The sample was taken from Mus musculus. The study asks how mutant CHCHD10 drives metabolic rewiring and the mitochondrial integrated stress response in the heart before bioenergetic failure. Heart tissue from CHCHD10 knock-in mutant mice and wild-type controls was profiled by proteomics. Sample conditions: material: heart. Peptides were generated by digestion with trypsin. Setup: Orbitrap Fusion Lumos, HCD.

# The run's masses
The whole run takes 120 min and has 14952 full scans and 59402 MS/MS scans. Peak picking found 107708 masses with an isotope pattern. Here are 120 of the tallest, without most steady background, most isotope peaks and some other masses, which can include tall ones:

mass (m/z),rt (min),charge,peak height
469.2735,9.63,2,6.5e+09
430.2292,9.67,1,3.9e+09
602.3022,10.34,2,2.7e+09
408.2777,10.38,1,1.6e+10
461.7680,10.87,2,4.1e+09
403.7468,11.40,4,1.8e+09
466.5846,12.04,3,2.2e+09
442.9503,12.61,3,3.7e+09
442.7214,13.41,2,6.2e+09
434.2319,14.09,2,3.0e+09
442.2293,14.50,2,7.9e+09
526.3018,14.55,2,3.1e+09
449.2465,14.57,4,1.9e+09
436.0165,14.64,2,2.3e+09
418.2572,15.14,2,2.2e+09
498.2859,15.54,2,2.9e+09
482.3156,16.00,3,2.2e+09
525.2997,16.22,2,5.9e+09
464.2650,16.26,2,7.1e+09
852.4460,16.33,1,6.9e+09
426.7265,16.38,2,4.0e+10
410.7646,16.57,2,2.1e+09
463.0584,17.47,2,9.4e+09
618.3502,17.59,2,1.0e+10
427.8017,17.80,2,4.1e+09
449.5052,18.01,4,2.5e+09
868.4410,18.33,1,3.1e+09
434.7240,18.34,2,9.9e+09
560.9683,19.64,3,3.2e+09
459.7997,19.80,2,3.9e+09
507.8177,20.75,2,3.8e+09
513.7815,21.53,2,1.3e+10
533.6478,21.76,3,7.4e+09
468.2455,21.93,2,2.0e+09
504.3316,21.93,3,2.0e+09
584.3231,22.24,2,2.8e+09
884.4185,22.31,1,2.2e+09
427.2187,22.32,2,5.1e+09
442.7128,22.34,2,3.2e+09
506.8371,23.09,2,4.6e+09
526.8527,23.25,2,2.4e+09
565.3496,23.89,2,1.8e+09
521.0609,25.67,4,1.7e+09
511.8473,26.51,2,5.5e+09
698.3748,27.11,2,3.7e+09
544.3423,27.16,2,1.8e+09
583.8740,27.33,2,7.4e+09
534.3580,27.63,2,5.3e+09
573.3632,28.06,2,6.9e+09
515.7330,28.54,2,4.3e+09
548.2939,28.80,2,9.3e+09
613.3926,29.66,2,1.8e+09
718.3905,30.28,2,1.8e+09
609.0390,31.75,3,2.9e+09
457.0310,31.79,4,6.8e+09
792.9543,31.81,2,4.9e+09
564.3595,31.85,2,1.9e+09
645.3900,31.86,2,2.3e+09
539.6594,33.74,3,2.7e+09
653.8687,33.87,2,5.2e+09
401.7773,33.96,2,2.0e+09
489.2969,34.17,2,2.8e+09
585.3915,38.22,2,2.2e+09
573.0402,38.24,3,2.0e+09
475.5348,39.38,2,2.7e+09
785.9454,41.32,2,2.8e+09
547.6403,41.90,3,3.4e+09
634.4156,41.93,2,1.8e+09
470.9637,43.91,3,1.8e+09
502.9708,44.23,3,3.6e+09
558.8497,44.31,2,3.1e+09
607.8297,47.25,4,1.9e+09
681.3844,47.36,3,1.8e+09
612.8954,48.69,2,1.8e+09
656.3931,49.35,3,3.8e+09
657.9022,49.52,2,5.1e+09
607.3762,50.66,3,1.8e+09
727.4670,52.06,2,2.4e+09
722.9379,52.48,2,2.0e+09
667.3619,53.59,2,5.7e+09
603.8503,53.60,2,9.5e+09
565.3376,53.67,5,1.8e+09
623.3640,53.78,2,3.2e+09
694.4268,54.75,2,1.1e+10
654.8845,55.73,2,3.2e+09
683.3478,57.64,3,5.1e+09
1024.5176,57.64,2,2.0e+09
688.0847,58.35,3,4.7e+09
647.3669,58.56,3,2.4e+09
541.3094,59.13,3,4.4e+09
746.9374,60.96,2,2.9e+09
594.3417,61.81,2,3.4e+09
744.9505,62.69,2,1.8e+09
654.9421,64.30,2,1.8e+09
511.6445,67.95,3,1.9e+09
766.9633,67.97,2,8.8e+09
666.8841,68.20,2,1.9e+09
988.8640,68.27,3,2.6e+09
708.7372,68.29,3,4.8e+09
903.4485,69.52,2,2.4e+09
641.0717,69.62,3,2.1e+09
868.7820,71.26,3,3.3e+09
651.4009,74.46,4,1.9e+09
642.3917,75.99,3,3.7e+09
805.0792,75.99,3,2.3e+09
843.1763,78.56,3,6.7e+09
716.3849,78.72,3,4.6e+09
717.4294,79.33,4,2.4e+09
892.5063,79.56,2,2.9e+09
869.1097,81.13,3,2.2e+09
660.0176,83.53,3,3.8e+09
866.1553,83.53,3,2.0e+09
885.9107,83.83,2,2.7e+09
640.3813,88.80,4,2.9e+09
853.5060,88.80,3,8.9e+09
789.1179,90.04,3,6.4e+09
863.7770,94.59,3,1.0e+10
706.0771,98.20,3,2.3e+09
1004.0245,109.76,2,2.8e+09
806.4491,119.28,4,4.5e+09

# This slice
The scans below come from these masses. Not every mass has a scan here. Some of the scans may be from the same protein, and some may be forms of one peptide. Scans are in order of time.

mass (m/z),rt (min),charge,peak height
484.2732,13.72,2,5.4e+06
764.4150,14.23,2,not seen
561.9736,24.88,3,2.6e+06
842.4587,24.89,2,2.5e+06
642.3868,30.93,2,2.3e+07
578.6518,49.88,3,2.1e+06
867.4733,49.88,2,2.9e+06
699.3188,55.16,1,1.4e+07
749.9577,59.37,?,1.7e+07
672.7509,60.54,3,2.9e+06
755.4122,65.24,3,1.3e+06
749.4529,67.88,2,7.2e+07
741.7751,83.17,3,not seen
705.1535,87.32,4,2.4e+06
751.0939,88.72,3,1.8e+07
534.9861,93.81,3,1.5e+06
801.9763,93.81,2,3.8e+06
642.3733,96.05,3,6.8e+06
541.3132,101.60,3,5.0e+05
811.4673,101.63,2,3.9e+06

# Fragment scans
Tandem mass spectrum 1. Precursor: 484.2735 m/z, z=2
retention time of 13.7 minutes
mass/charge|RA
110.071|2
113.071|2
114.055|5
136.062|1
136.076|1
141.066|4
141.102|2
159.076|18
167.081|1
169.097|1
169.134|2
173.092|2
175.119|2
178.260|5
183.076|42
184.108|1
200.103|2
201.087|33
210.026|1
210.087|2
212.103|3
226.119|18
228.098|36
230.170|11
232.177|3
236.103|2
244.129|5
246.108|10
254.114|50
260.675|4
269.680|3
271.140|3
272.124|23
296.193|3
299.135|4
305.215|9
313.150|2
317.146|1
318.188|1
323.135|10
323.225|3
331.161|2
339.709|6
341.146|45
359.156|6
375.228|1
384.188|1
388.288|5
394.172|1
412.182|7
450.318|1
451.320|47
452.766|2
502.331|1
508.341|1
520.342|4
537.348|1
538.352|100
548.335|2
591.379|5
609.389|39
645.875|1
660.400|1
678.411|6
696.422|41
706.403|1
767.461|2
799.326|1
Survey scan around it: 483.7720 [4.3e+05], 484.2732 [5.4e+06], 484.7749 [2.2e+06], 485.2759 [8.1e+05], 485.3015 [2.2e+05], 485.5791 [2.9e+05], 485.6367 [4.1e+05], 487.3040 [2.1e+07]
Shortlist:
* (ac)-ASASASK(tmtpro): confident
Annotated peaks: b1 (114.055) | int(SA-H2O) (141.066) | int(SA) (159.076) | a2 (173.092) | b2-H2O (183.076) | b2 (201.087) | int(SAS-H2O) (228.098) | a3 (244.129) | int(SAS) (246.108) | b3-H2O (254.114) | b3 (272.124) | whole tag (305.215) | int(SASA) (317.146) | a4 (331.161) | y4-H2O²⁺ (339.709) | b4-H2O (341.146) | b4 (359.156) | y5-H2O²⁺ (375.228) | b5-H2O (412.182) | y1 (451.320) | y2-H2O (520.342) | y2 (538.352) | y3-H2O (591.379) | y3 (609.389) | y4-H2O (678.411) | y4 (696.422) | y5 (767.461)

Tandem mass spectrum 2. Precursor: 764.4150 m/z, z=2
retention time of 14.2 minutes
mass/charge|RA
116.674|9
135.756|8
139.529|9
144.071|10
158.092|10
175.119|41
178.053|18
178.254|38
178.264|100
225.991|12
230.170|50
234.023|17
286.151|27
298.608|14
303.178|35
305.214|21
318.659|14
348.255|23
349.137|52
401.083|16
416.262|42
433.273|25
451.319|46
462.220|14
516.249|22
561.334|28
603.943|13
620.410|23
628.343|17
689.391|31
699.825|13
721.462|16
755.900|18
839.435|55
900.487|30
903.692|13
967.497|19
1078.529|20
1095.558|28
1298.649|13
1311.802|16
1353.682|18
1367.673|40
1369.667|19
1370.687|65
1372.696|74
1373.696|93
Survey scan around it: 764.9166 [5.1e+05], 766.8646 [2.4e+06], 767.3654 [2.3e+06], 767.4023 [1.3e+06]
Shortlist:
* (tmtpro)-QQQPNPVEQR: confident
Annotated peaks: y1-NH3 (158.092) | y1 (175.119) | y2-NH3 (286.151) | y2 (303.178) | whole tag (305.214) | b1 (433.273) | b2 (561.334) | y5 (628.343) | b3 (689.391) | p-NH3²⁺ (755.900) | y7 (839.435) | b5 (900.487) | y8 (967.497) | y9-NH3 (1078.529) | y9 (1095.558)

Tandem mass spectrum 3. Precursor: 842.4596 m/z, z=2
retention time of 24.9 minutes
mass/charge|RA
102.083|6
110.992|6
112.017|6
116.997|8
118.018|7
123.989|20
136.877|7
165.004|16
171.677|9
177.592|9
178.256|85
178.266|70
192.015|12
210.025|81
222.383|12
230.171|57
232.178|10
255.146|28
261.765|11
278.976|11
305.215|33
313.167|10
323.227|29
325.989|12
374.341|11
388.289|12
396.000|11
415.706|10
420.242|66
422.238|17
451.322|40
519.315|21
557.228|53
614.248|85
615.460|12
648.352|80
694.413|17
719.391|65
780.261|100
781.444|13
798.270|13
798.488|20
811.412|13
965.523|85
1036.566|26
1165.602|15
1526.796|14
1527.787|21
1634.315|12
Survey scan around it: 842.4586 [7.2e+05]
Shortlist:
* (tmtpro)-DVEAPSSNEK(tmtpro): confident
Annotated peaks: whole tag (305.215) | b1 (420.242) | y1 (451.322) | b2 (519.315) | b3 (648.352) | y3 (694.413) | b4 (719.391) | y4 (781.444) | y6 (965.523) | y7 (1036.566) | y8 (1165.602)

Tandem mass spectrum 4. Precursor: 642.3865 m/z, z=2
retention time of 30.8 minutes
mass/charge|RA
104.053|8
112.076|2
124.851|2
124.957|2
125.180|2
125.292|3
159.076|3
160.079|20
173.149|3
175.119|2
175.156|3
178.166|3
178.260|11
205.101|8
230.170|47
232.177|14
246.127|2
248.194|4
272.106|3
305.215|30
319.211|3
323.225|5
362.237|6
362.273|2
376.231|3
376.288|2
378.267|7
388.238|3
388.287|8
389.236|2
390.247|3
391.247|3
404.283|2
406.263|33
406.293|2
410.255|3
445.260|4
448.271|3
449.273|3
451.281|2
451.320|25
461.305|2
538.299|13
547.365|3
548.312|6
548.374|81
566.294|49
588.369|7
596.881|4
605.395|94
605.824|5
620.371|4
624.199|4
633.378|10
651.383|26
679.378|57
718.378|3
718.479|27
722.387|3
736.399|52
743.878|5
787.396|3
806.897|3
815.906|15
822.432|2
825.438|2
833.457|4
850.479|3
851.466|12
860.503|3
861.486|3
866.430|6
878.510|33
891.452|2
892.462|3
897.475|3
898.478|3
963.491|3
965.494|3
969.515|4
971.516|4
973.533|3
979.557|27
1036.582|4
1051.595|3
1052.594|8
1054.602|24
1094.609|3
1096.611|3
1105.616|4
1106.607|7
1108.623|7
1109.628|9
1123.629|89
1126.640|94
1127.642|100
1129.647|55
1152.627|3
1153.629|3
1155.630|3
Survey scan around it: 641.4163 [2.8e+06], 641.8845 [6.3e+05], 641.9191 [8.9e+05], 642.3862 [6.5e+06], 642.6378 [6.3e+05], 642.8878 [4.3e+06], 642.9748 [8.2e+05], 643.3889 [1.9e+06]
Shortlist:
* (tmtpro)-VMGSGPK(tmtpro): leaning
Annotated peaks: imm(M) (104.053) | whole tag (305.215) | a1 (376.288) | b1 (404.283) | y1 (451.320) | y2 (548.374) | y3-NH3 (588.369) | y3 (605.395) | p-H2O²⁺ (633.378) | a4 (651.383) | b4 (679.378) | b5 (736.399) | b6 (833.457)

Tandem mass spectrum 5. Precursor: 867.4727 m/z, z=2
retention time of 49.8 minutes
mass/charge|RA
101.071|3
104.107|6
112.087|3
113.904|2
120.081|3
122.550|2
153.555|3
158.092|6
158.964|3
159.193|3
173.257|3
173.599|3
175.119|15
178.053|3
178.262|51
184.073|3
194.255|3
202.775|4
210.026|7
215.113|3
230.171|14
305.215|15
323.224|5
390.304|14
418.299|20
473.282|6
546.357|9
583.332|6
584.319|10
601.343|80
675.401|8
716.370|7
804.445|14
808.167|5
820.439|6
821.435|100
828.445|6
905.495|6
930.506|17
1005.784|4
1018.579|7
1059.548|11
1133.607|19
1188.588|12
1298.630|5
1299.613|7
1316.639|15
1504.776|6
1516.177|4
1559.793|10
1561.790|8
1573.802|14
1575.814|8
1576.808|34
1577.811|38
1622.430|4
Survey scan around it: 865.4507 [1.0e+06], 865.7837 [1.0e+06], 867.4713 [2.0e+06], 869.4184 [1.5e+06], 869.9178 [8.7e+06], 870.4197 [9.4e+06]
Shortlist:
* (tmtpro)-LQEETLDQQLGR: confident
Annotated peaks: imm(Q) (101.071) | imm(R-NH3) (112.087) | y1-NH3 (158.092) | y1 (175.119) | y2-NH3 (215.113) | whole tag (305.215) | a1 (390.304) | b1 (418.299) | y4 (473.282) | b2 (546.357) | y5-NH3 (584.319) | y5 (601.343) | b3 (675.401) | y6 (716.370) | b4 (804.445) | b5 (905.495) | y8 (930.506) | b6 (1018.579) | y9 (1059.548) | b7 (1133.607) | y10 (1188.588) | y11-H2O (1298.630) | y11-NH3 (1299.613) | y11 (1316.639)

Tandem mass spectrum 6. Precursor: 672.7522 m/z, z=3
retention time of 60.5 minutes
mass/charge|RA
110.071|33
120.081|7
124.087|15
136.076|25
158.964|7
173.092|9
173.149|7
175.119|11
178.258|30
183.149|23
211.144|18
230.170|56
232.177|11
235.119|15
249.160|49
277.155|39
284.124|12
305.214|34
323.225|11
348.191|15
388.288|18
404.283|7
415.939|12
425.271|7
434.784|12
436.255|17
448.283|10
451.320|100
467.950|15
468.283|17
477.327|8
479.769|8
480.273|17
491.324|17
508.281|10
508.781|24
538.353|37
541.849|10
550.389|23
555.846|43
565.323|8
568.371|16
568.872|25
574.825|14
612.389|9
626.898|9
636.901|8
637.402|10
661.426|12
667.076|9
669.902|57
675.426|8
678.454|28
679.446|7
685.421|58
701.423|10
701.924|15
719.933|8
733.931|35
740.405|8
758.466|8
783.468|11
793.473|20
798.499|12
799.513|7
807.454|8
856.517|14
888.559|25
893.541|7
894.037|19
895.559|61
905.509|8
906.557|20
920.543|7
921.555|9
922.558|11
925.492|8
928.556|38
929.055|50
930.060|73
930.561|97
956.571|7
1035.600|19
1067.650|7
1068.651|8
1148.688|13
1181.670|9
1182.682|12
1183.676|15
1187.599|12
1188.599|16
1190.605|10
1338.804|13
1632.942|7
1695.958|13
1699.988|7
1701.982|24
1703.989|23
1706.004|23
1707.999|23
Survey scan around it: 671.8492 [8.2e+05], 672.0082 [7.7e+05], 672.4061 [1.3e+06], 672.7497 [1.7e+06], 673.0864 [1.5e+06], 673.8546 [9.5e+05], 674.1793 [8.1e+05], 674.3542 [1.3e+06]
Shortlist:
* (tmtpro)-MK(tmtpro)IELDQVK(tmtpro): confident
Annotated peaks: whole tag (305.214) | b2²⁺ (434.784) | b1 (436.255) | y1 (451.320) | b3²⁺ (491.324) | y2 (550.389) | b4²⁺ (555.846) | b5²⁺ (612.389) | y3-NH3 (661.426) | p-NH3³⁺ (667.076) | b6²⁺ (669.902) | y3 (678.454) | b7²⁺ (733.931) | b8²⁺ (783.468) | y4 (793.473) | y5 (906.557) | y6 (1035.600) | y7 (1148.688) | b6 (1338.804)

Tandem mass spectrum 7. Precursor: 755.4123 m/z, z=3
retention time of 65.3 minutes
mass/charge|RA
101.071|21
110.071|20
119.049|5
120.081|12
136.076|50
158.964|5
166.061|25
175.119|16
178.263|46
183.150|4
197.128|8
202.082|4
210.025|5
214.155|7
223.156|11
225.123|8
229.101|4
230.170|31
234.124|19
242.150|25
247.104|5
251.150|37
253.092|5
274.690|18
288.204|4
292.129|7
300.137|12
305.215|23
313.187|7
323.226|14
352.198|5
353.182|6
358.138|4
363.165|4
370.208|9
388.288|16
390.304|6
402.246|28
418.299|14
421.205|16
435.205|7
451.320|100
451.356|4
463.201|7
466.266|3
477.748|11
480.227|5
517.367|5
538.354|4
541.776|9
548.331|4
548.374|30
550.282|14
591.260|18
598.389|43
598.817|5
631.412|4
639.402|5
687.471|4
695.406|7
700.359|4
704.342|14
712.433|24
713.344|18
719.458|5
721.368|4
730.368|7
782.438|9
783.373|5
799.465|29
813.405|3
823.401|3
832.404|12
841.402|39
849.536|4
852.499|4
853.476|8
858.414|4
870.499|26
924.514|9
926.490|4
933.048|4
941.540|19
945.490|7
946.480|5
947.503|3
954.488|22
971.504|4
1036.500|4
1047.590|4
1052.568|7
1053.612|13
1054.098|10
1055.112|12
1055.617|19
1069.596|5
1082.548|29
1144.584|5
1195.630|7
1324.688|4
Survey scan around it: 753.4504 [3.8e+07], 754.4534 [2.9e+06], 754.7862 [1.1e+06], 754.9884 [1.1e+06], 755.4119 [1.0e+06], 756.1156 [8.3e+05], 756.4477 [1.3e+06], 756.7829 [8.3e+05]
Shortlist:
* IHPMAYQLQLQAASNFK(tmtpro): confident
Annotated peaks: imm(Q) (101.071) | imm(H) (110.071) | imm(F) (120.081) | imm(Y) (136.076) | int(SN) (202.082) | int(QL-CO) (214.155) | a2 (223.156) | int(PM) (229.101) | int(QL) (242.150) | b2 (251.150) | int(YQ) (292.129) | int(PMA) (300.137) | whole tag (305.215) | int(LQA) (313.187) | int(AYQ) (363.165) | int(QLQ) (370.208) | b7²⁺ (421.205) | y1 (451.320) | int(PMAY) (463.201) | b8²⁺ (477.748) | b9²⁺ (541.776) | b5 (550.282) | int(PMAYQ) (591.260) | y2 (598.389) | y3-NH3 (695.406) | int(PMAYQL) (704.342) | y3 (712.433) | b6 (713.344) | y4-NH3 (782.438) | y4 (799.465) | a7 (813.405) | b7 (841.402) | y5-NH3 (853.476) | y5 (870.499) | y6-NH3 (924.514) | a8 (926.490) | y6 (941.540) | b8 (954.488) | y7-NH3 (1052.568) | y7 (1069.596) | b9 (1082.548) | b10 (1195.630)

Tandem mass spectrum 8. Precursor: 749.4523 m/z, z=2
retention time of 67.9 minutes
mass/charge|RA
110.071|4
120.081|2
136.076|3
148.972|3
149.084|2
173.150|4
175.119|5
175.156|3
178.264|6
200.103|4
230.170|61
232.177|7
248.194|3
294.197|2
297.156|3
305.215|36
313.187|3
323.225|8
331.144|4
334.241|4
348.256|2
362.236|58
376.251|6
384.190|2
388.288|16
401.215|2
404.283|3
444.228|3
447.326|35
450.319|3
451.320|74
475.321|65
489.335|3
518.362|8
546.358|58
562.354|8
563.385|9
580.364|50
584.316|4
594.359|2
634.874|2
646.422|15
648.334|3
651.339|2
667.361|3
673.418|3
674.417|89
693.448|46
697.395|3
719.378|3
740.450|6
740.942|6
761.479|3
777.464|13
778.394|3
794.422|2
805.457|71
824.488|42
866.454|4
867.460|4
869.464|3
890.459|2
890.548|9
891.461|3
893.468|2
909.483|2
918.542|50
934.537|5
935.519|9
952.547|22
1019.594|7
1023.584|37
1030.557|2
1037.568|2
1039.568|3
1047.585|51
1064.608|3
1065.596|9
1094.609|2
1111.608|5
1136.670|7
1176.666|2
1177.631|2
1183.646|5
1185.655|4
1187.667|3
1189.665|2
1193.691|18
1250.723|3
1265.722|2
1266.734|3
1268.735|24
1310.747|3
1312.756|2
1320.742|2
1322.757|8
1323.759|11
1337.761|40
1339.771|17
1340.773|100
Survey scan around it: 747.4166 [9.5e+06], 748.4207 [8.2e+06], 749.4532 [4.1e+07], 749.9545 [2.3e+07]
Shortlist:
* (tmtpro)-GIAQMLEK(tmtpro): confident
Annotated peaks: int(AQ) (200.103) | whole tag (305.215) | int(IAQ) (313.187) | int(AQM) (331.144) | a1 (334.241) | b1 (362.236) | int(IAQM) (444.228) | a2 (447.326) | y1 (451.320) | b2 (475.321) | a3 (518.362) | b3 (546.358) | y2-H2O (562.354) | y2 (580.364) | a4 (646.422) | b4 (674.417) | y3 (693.448) | p-H2O²⁺ (740.450) | p-NH3²⁺ (740.942) | a5 (777.464) | b5 (805.457) | y4 (824.488) | a6 (890.548) | b6 (918.542) | y5-H2O (934.537) | y5-NH3 (935.519) | y5 (952.547) | a7 (1019.594) | y6 (1023.584) | b7-NH3 (1030.557) | b7 (1047.585) | y7 (1136.670)

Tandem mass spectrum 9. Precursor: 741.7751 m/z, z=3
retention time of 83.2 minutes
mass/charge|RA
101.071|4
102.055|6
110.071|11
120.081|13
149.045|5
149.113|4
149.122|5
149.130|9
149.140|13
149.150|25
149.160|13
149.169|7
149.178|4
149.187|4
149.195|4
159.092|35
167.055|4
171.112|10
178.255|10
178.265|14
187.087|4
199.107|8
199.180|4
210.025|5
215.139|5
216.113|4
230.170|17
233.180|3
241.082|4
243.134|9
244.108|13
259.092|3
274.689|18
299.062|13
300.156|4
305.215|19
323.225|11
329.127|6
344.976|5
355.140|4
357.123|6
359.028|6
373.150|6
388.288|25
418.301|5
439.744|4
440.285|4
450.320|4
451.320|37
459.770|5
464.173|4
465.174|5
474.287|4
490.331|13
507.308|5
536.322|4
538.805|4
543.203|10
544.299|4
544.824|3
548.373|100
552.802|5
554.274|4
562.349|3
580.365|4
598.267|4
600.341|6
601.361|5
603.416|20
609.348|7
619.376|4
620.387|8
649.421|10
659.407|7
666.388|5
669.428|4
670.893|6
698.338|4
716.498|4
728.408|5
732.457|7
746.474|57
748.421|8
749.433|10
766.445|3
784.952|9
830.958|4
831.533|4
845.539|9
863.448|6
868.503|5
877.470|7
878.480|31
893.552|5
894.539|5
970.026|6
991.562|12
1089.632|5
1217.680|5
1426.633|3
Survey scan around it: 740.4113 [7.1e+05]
Shortlist:
* IGK(tmtpro)LEGWELFPTPK(tmtpro): confident
Annotated peaks: imm(E) (102.055) | imm(F) (120.081) | imm(W) (159.092) | b2 (171.112) | int(PT) (199.107) | int(LE-CO) (215.139) | int(GW-CO) (216.113) | int(LE) (243.134) | int(GW) (244.108) | y2²⁺ (274.689) | int(LEG) (300.156) | whole tag (305.215) | int(EGW-H2O) (355.140) | int(EGW) (373.150) | y1 (451.320) | int(GK(tmtpro)) (490.331) | b7²⁺ (544.824) | y2 (548.373) | b8-H2O²⁺ (600.341) | b3 (603.416) | b8²⁺ (609.348) | y3 (649.421) | b4 (716.498) | int(GK(tmtpro)LE) (732.457) | y4 (746.474) | b5 (845.539) | b13-NH3²⁺ (878.480) | b8 (1217.680)

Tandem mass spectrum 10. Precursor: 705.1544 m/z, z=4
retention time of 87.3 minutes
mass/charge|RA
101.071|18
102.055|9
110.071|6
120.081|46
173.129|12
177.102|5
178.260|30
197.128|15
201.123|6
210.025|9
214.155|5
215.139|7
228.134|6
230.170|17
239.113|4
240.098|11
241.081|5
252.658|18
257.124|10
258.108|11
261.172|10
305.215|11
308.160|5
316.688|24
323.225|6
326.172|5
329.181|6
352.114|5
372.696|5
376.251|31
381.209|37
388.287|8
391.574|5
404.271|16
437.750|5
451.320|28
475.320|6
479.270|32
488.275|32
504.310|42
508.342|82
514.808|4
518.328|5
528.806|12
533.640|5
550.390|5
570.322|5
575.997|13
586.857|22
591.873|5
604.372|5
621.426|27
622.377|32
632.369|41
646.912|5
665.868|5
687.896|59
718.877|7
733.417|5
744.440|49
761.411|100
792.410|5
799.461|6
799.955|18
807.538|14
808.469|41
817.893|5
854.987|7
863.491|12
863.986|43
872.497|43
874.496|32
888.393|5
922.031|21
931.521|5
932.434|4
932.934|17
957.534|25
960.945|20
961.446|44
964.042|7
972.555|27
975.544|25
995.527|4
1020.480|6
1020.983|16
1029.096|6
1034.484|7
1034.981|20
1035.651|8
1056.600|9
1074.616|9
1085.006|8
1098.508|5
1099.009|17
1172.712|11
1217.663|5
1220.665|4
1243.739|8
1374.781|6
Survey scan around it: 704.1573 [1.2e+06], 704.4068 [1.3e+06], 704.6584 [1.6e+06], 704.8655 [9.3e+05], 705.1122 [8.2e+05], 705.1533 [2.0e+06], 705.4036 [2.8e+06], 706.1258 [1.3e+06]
Shortlist:
* (tmtpro)-AQQEITVQQLMAHLDSIRK(tmtpro): confident
Annotated peaks: imm(Q) (101.071) | imm(E) (102.055) | imm(H) (110.071) | int(TV-CO) (173.129) | int(IT-H2O) (197.128) | int(TV) (201.123) | int(IT) (215.139) | int(VQ) (228.134) | int(QE-H2O) (240.098) | int(QQ) (257.124) | int(QE) (258.108) | whole tag (305.215) | int(TVQ) (329.181) | b1 (376.251) | y7³⁺ (391.574) | y4²⁺ (404.271) | y1 (451.320) | b2 (504.310) | y6²⁺ (518.328) | y7²⁺ (586.857) | a3 (604.372) | y8²⁺ (622.377) | b3 (632.369) | y9²⁺ (687.896) | a4 (733.417) | y10²⁺ (744.440) | b4 (761.411) | y11-H2O²⁺ (799.461) | y11-NH3²⁺ (799.955) | y4 (807.538) | y11²⁺ (808.469) | y12-H2O²⁺ (863.491) | y12-NH3²⁺ (863.986) | y12²⁺ (872.497) | b5 (874.496) | y13²⁺ (922.031) | b6-H2O (957.534) | y14-NH3²⁺ (964.042) | y14²⁺ (972.555) | b6 (975.544) | y15²⁺ (1029.096) | y6 (1035.651) | b7-H2O (1056.600) | b7 (1074.616) | y7 (1172.712) | y8 (1243.739) | y9 (1374.781)

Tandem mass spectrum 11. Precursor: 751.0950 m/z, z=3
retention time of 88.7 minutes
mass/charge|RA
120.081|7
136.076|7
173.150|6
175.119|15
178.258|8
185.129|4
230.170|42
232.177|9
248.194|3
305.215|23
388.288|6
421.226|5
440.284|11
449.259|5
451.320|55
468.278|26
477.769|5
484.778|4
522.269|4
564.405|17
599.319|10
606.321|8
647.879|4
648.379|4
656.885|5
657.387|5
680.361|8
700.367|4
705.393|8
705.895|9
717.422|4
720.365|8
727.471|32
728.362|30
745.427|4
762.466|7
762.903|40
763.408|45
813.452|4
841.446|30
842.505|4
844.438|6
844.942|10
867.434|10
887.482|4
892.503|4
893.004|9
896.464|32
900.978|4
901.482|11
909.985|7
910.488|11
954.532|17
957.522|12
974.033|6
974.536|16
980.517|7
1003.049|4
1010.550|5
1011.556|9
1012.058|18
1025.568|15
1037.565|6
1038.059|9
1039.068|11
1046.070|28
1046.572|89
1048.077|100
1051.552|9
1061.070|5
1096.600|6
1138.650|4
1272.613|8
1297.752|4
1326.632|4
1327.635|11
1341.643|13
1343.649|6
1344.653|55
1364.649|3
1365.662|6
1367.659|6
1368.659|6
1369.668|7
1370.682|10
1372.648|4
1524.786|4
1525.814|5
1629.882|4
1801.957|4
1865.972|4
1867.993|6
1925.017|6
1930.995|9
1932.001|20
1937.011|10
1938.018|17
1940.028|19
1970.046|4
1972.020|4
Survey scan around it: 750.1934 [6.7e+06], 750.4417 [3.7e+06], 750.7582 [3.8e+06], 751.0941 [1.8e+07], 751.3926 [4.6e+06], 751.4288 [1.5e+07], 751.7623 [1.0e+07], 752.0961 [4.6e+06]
Shortlist:
* (tmtpro)-YMELLALRDDYIK(tmtpro): confident
Annotated peaks: imm(Y) (136.076) | whole tag (305.215) | a1 (440.284) | y1 (451.320) | b1 (468.278) | y2 (564.405) | b2 (599.319) | b8²⁺ (647.879) | b8²⁺ M+1 (648.379) | a3 (700.367) | b9²⁺ (705.393) | b9²⁺ M+1 (705.895) | y3 (727.471) | b3 (728.362) | y10²⁺ (762.466) | b10²⁺ (762.903) | b10²⁺ M+1 (763.408) | a4 (813.452) | b4 (841.446) | b11²⁺ (844.438) | b11²⁺ M+1 (844.942) | y12²⁺ (892.503) | y12²⁺ M+1 (893.004) | b12²⁺ (900.978) | b5 (954.532) | y5 (957.522) | b6 (1025.568) | y6-NH3 (1096.600) | b7 (1138.650) | y8 (1297.752)

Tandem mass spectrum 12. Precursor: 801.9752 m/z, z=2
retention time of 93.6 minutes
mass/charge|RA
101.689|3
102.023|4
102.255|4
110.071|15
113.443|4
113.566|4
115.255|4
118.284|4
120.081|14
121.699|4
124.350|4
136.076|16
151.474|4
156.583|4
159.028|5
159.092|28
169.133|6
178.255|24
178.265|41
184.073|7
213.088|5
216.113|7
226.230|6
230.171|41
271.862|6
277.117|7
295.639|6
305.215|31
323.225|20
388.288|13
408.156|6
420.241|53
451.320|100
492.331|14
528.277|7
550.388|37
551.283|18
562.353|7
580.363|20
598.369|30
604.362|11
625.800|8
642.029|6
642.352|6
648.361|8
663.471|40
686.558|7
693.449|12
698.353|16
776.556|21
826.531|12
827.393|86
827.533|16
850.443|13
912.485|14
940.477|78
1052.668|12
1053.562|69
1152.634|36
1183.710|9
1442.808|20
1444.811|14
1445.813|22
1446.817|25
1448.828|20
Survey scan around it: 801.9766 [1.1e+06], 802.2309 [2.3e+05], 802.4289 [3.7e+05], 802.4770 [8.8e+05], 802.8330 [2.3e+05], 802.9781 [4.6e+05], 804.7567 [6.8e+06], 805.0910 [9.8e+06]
Shortlist:
* (tmtpro)-DMFEILVK(tmtpro): confident
Annotated peaks: imm(F) (120.081) | int(FE) (277.117) | whole tag (305.215) | int(MFE) (408.156) | b1 (420.241) | y1 (451.320) | y2 (550.388) | b2 (551.283) | y3 (663.471) | b3 (698.353) | y4 (776.556) | b4 (827.393) | a5 (912.485) | b5 (940.477) | y6 (1052.668) | b6 (1053.562) | b7 (1152.634) | y7 (1183.710)

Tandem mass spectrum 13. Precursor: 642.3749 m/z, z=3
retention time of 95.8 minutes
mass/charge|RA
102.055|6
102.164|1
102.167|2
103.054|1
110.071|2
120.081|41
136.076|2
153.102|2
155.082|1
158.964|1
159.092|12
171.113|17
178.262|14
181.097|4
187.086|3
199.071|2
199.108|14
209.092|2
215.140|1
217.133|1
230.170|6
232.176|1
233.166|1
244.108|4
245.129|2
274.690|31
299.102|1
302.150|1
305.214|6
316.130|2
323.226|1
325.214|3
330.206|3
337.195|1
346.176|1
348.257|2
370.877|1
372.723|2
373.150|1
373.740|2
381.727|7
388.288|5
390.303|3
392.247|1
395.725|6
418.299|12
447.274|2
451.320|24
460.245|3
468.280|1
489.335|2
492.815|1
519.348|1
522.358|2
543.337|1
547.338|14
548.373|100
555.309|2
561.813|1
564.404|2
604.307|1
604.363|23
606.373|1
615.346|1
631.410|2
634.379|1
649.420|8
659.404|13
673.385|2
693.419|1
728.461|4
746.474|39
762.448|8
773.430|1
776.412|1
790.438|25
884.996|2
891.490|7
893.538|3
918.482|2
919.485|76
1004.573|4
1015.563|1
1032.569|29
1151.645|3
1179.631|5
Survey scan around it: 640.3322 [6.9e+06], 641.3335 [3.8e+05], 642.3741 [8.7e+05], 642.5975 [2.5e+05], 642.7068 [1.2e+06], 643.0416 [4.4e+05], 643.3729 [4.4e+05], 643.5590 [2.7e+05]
Relative to scan 9, this peptide measures about 298.20 Da lighter. Shared peaks include that scan's y1, y2, y2²⁺, y3 and y4. Moved by the same mass: scan 9's b4 to 418.299 (b1 here), b5 to 547.338 (b2 here), b8 to 919.485 (b5 here).
Shortlist:
* (tmtpro)-LEGWELFPTPK(tmtpro): confident
Annotated peaks: imm(E) (102.055) | imm(F) (120.081) | imm(W) (159.092) | int(PT-CO) (171.113) | int(PT-H2O) (181.097) | int(PT) (199.108) | int(FP-CO) (217.133) | int(GW) (244.108) | int(FP) (245.129) | y2²⁺ (274.690) | whole tag (305.214) | int(WE) (316.130) | y3²⁺ (325.214) | int(FPT) (346.176) | int(EGW) (373.150) | y4²⁺ (373.740) | a1 (390.303) | b1 (418.299) | y5²⁺ (447.274) | y1 (451.320) | a2 (519.348) | b2 (547.338) | y2 (548.373) | b3 (604.363) | y3-H2O (631.410) | y3 (649.420) | y4-H2O (728.461) | y4 (746.474) | a4 (762.448) | b4 (790.438) | a5 (891.490) | y5 (893.538) | b5 (919.485) | a6 (1004.573) | b6 (1032.569) | a7 (1151.645) | b7 (1179.631)

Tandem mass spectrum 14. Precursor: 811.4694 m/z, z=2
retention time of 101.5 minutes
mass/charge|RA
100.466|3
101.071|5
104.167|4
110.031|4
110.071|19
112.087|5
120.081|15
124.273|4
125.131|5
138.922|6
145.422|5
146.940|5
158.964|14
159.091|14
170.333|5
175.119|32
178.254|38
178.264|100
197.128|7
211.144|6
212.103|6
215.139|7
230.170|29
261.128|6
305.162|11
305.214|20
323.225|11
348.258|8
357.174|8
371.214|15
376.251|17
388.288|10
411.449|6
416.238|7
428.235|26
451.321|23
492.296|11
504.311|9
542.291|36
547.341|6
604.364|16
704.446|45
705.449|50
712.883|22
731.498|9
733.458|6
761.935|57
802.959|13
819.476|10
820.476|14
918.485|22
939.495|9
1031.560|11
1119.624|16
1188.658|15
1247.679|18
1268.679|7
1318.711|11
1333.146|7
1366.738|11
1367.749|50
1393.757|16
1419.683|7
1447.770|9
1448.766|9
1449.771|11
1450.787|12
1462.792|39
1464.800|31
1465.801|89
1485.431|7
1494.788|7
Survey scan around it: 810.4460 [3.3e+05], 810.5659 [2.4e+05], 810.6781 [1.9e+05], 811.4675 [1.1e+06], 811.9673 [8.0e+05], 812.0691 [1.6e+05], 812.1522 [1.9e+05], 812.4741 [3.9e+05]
Shortlist:
* (tmtpro)-AQGLEDLVGIFR: confident
Annotated peaks: imm(Q) (101.071) | imm(R-NH3) (112.087) | imm(F) (120.081) | y1 (175.119) | y2-NH3 (305.162) | whole tag (305.214) | a1 (348.258) | b1 (376.251) | y4 (492.296) | b2 (504.311) | y6 (704.446) | p-NH3²⁺ (802.959) | y7 (819.476) | b6 (918.485) | b7 (1031.560)

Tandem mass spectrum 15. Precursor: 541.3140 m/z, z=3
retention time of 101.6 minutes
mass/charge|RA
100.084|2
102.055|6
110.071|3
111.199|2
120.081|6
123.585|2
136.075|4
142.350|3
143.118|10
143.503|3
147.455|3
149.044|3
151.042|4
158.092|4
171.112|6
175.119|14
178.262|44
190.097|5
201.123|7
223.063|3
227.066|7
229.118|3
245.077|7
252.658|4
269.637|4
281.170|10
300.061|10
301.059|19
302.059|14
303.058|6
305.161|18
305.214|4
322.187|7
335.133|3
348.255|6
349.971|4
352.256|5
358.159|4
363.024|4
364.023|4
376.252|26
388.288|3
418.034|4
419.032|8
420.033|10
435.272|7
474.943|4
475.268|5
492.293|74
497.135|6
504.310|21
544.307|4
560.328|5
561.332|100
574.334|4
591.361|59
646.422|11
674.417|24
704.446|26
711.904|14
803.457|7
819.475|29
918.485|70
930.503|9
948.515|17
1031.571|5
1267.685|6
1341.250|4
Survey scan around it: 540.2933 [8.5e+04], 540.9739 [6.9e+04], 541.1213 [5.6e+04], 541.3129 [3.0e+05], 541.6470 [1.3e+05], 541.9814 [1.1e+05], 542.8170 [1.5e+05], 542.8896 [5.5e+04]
The same neutral mass as scan 14, at another charge and at about the same time. Recurring here: scan 14's b1, b2, b6, b7, y1, y4, y6 and y7.
Shortlist:
* (tmtpro)-AQGLEDLVGIFR: confident
Annotated peaks: imm(E) (102.055) | imm(F) (120.081) | int(GL-CO) (143.118) | y1-NH3 (158.092) | int(GL) (171.112) | y1 (175.119) | int(DL-CO) (201.123) | int(ED-H2O) (227.066) | int(DL) (229.118) | int(ED) (245.077) | y2-NH3 (305.161) | whole tag (305.214) | y2 (322.187) | a1 (348.255) | int(LED) (358.159) | b1 (376.252) | y3 (435.272) | y4-NH3 (475.268) | y4 (492.293) | b2 (504.310) | b3-NH3 (544.307) | b3 (561.332) | y5-NH3 (574.334) | y5 (591.361) | a4 (646.422) | b4 (674.417) | y6 (704.446) | b5 (803.457) | y7 (819.475) | b6 (918.485) | y8-H2O (930.503) | y8 (948.515) | b7 (1031.571)

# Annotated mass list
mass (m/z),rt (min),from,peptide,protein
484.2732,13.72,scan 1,(ac)-ASASASK(tmtpro),Mtm1
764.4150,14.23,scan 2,(tmtpro)-QQQPNPVEQR,Mtm1
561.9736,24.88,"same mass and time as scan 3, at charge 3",(tmtpro)-DVEAPSSNEK(tmtpro),Npc1
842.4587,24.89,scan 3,(tmtpro)-DVEAPSSNEK(tmtpro),Npc1
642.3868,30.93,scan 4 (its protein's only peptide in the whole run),(tmtpro)-VMGSGPK(tmtpro) (uncertain),"Smg8, if the peptide is right (rests on one peptide)"
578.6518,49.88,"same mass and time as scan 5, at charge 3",(tmtpro)-LQEETLDQQLGR,Npc1
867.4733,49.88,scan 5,(tmtpro)-LQEETLDQQLGR,Npc1
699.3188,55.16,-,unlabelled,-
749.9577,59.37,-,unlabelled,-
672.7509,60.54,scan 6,(tmtpro)-MK(tmtpro)IELDQVK(tmtpro),Ccdc90b
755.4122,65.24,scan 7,IHPMAYQLQLQAASNFK(tmtpro),Csnk2b
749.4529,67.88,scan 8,(tmtpro)-GIAQMLEK(tmtpro),Csnk2b
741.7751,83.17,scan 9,IGK(tmtpro)LEGWELFPTPK(tmtpro),Ndufa11
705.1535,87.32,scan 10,(tmtpro)-AQQEITVQQLMAHLDSIRK(tmtpro),Ccdc90b
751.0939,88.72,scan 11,(tmtpro)-YMELLALRDDYIK(tmtpro),Mtm1
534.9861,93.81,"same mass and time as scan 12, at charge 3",(tmtpro)-DMFEILVK(tmtpro),Mtm1
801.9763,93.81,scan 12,(tmtpro)-DMFEILVK(tmtpro),Mtm1
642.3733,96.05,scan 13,(tmtpro)-LEGWELFPTPK(tmtpro),Ndufa11
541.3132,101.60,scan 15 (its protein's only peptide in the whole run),(tmtpro)-AQGLEDLVGIFR,Wdsub1 (rests on one peptide)
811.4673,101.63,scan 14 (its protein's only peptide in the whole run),(tmtpro)-AQGLEDLVGIFR,Wdsub1 (rests on one peptide)

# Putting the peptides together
- Scans 1, 2, 11 and 12: 4 peptides of Myotubularin (Mtm1, Q9Z2C5). These scans cover residues 2-8, 132-139 and 547-569 of its 603 residues.
- Scans 3 and 5: 2 peptides of NPC intracellular cholesterol transporter 1 (Npc1, O35604). These scans cover residues 162-171 and 715-726 of its 1277 residues.
- Scans 6 and 10: 2 peptides of Coiled-coil domain-containing protein 90B, mitochondrial (Ccdc90b, Q8C3X2). These scans cover residues 106-124 and 144-152 of its 256 residues.
- Scans 7 and 8: 2 peptides of Casein kinase II subunit beta (Csnk2b, P67871). These scans cover residues 93-100 and 192-208 of its 215 residues.
- Scans 9 and 13: 2 peptides of NADH dehydrogenase [ubiquinone] 1 alpha subcomplex subunit 11 (Ndufa11, Q9D8B4). These scans cover residues 127-140 of its 141 residues.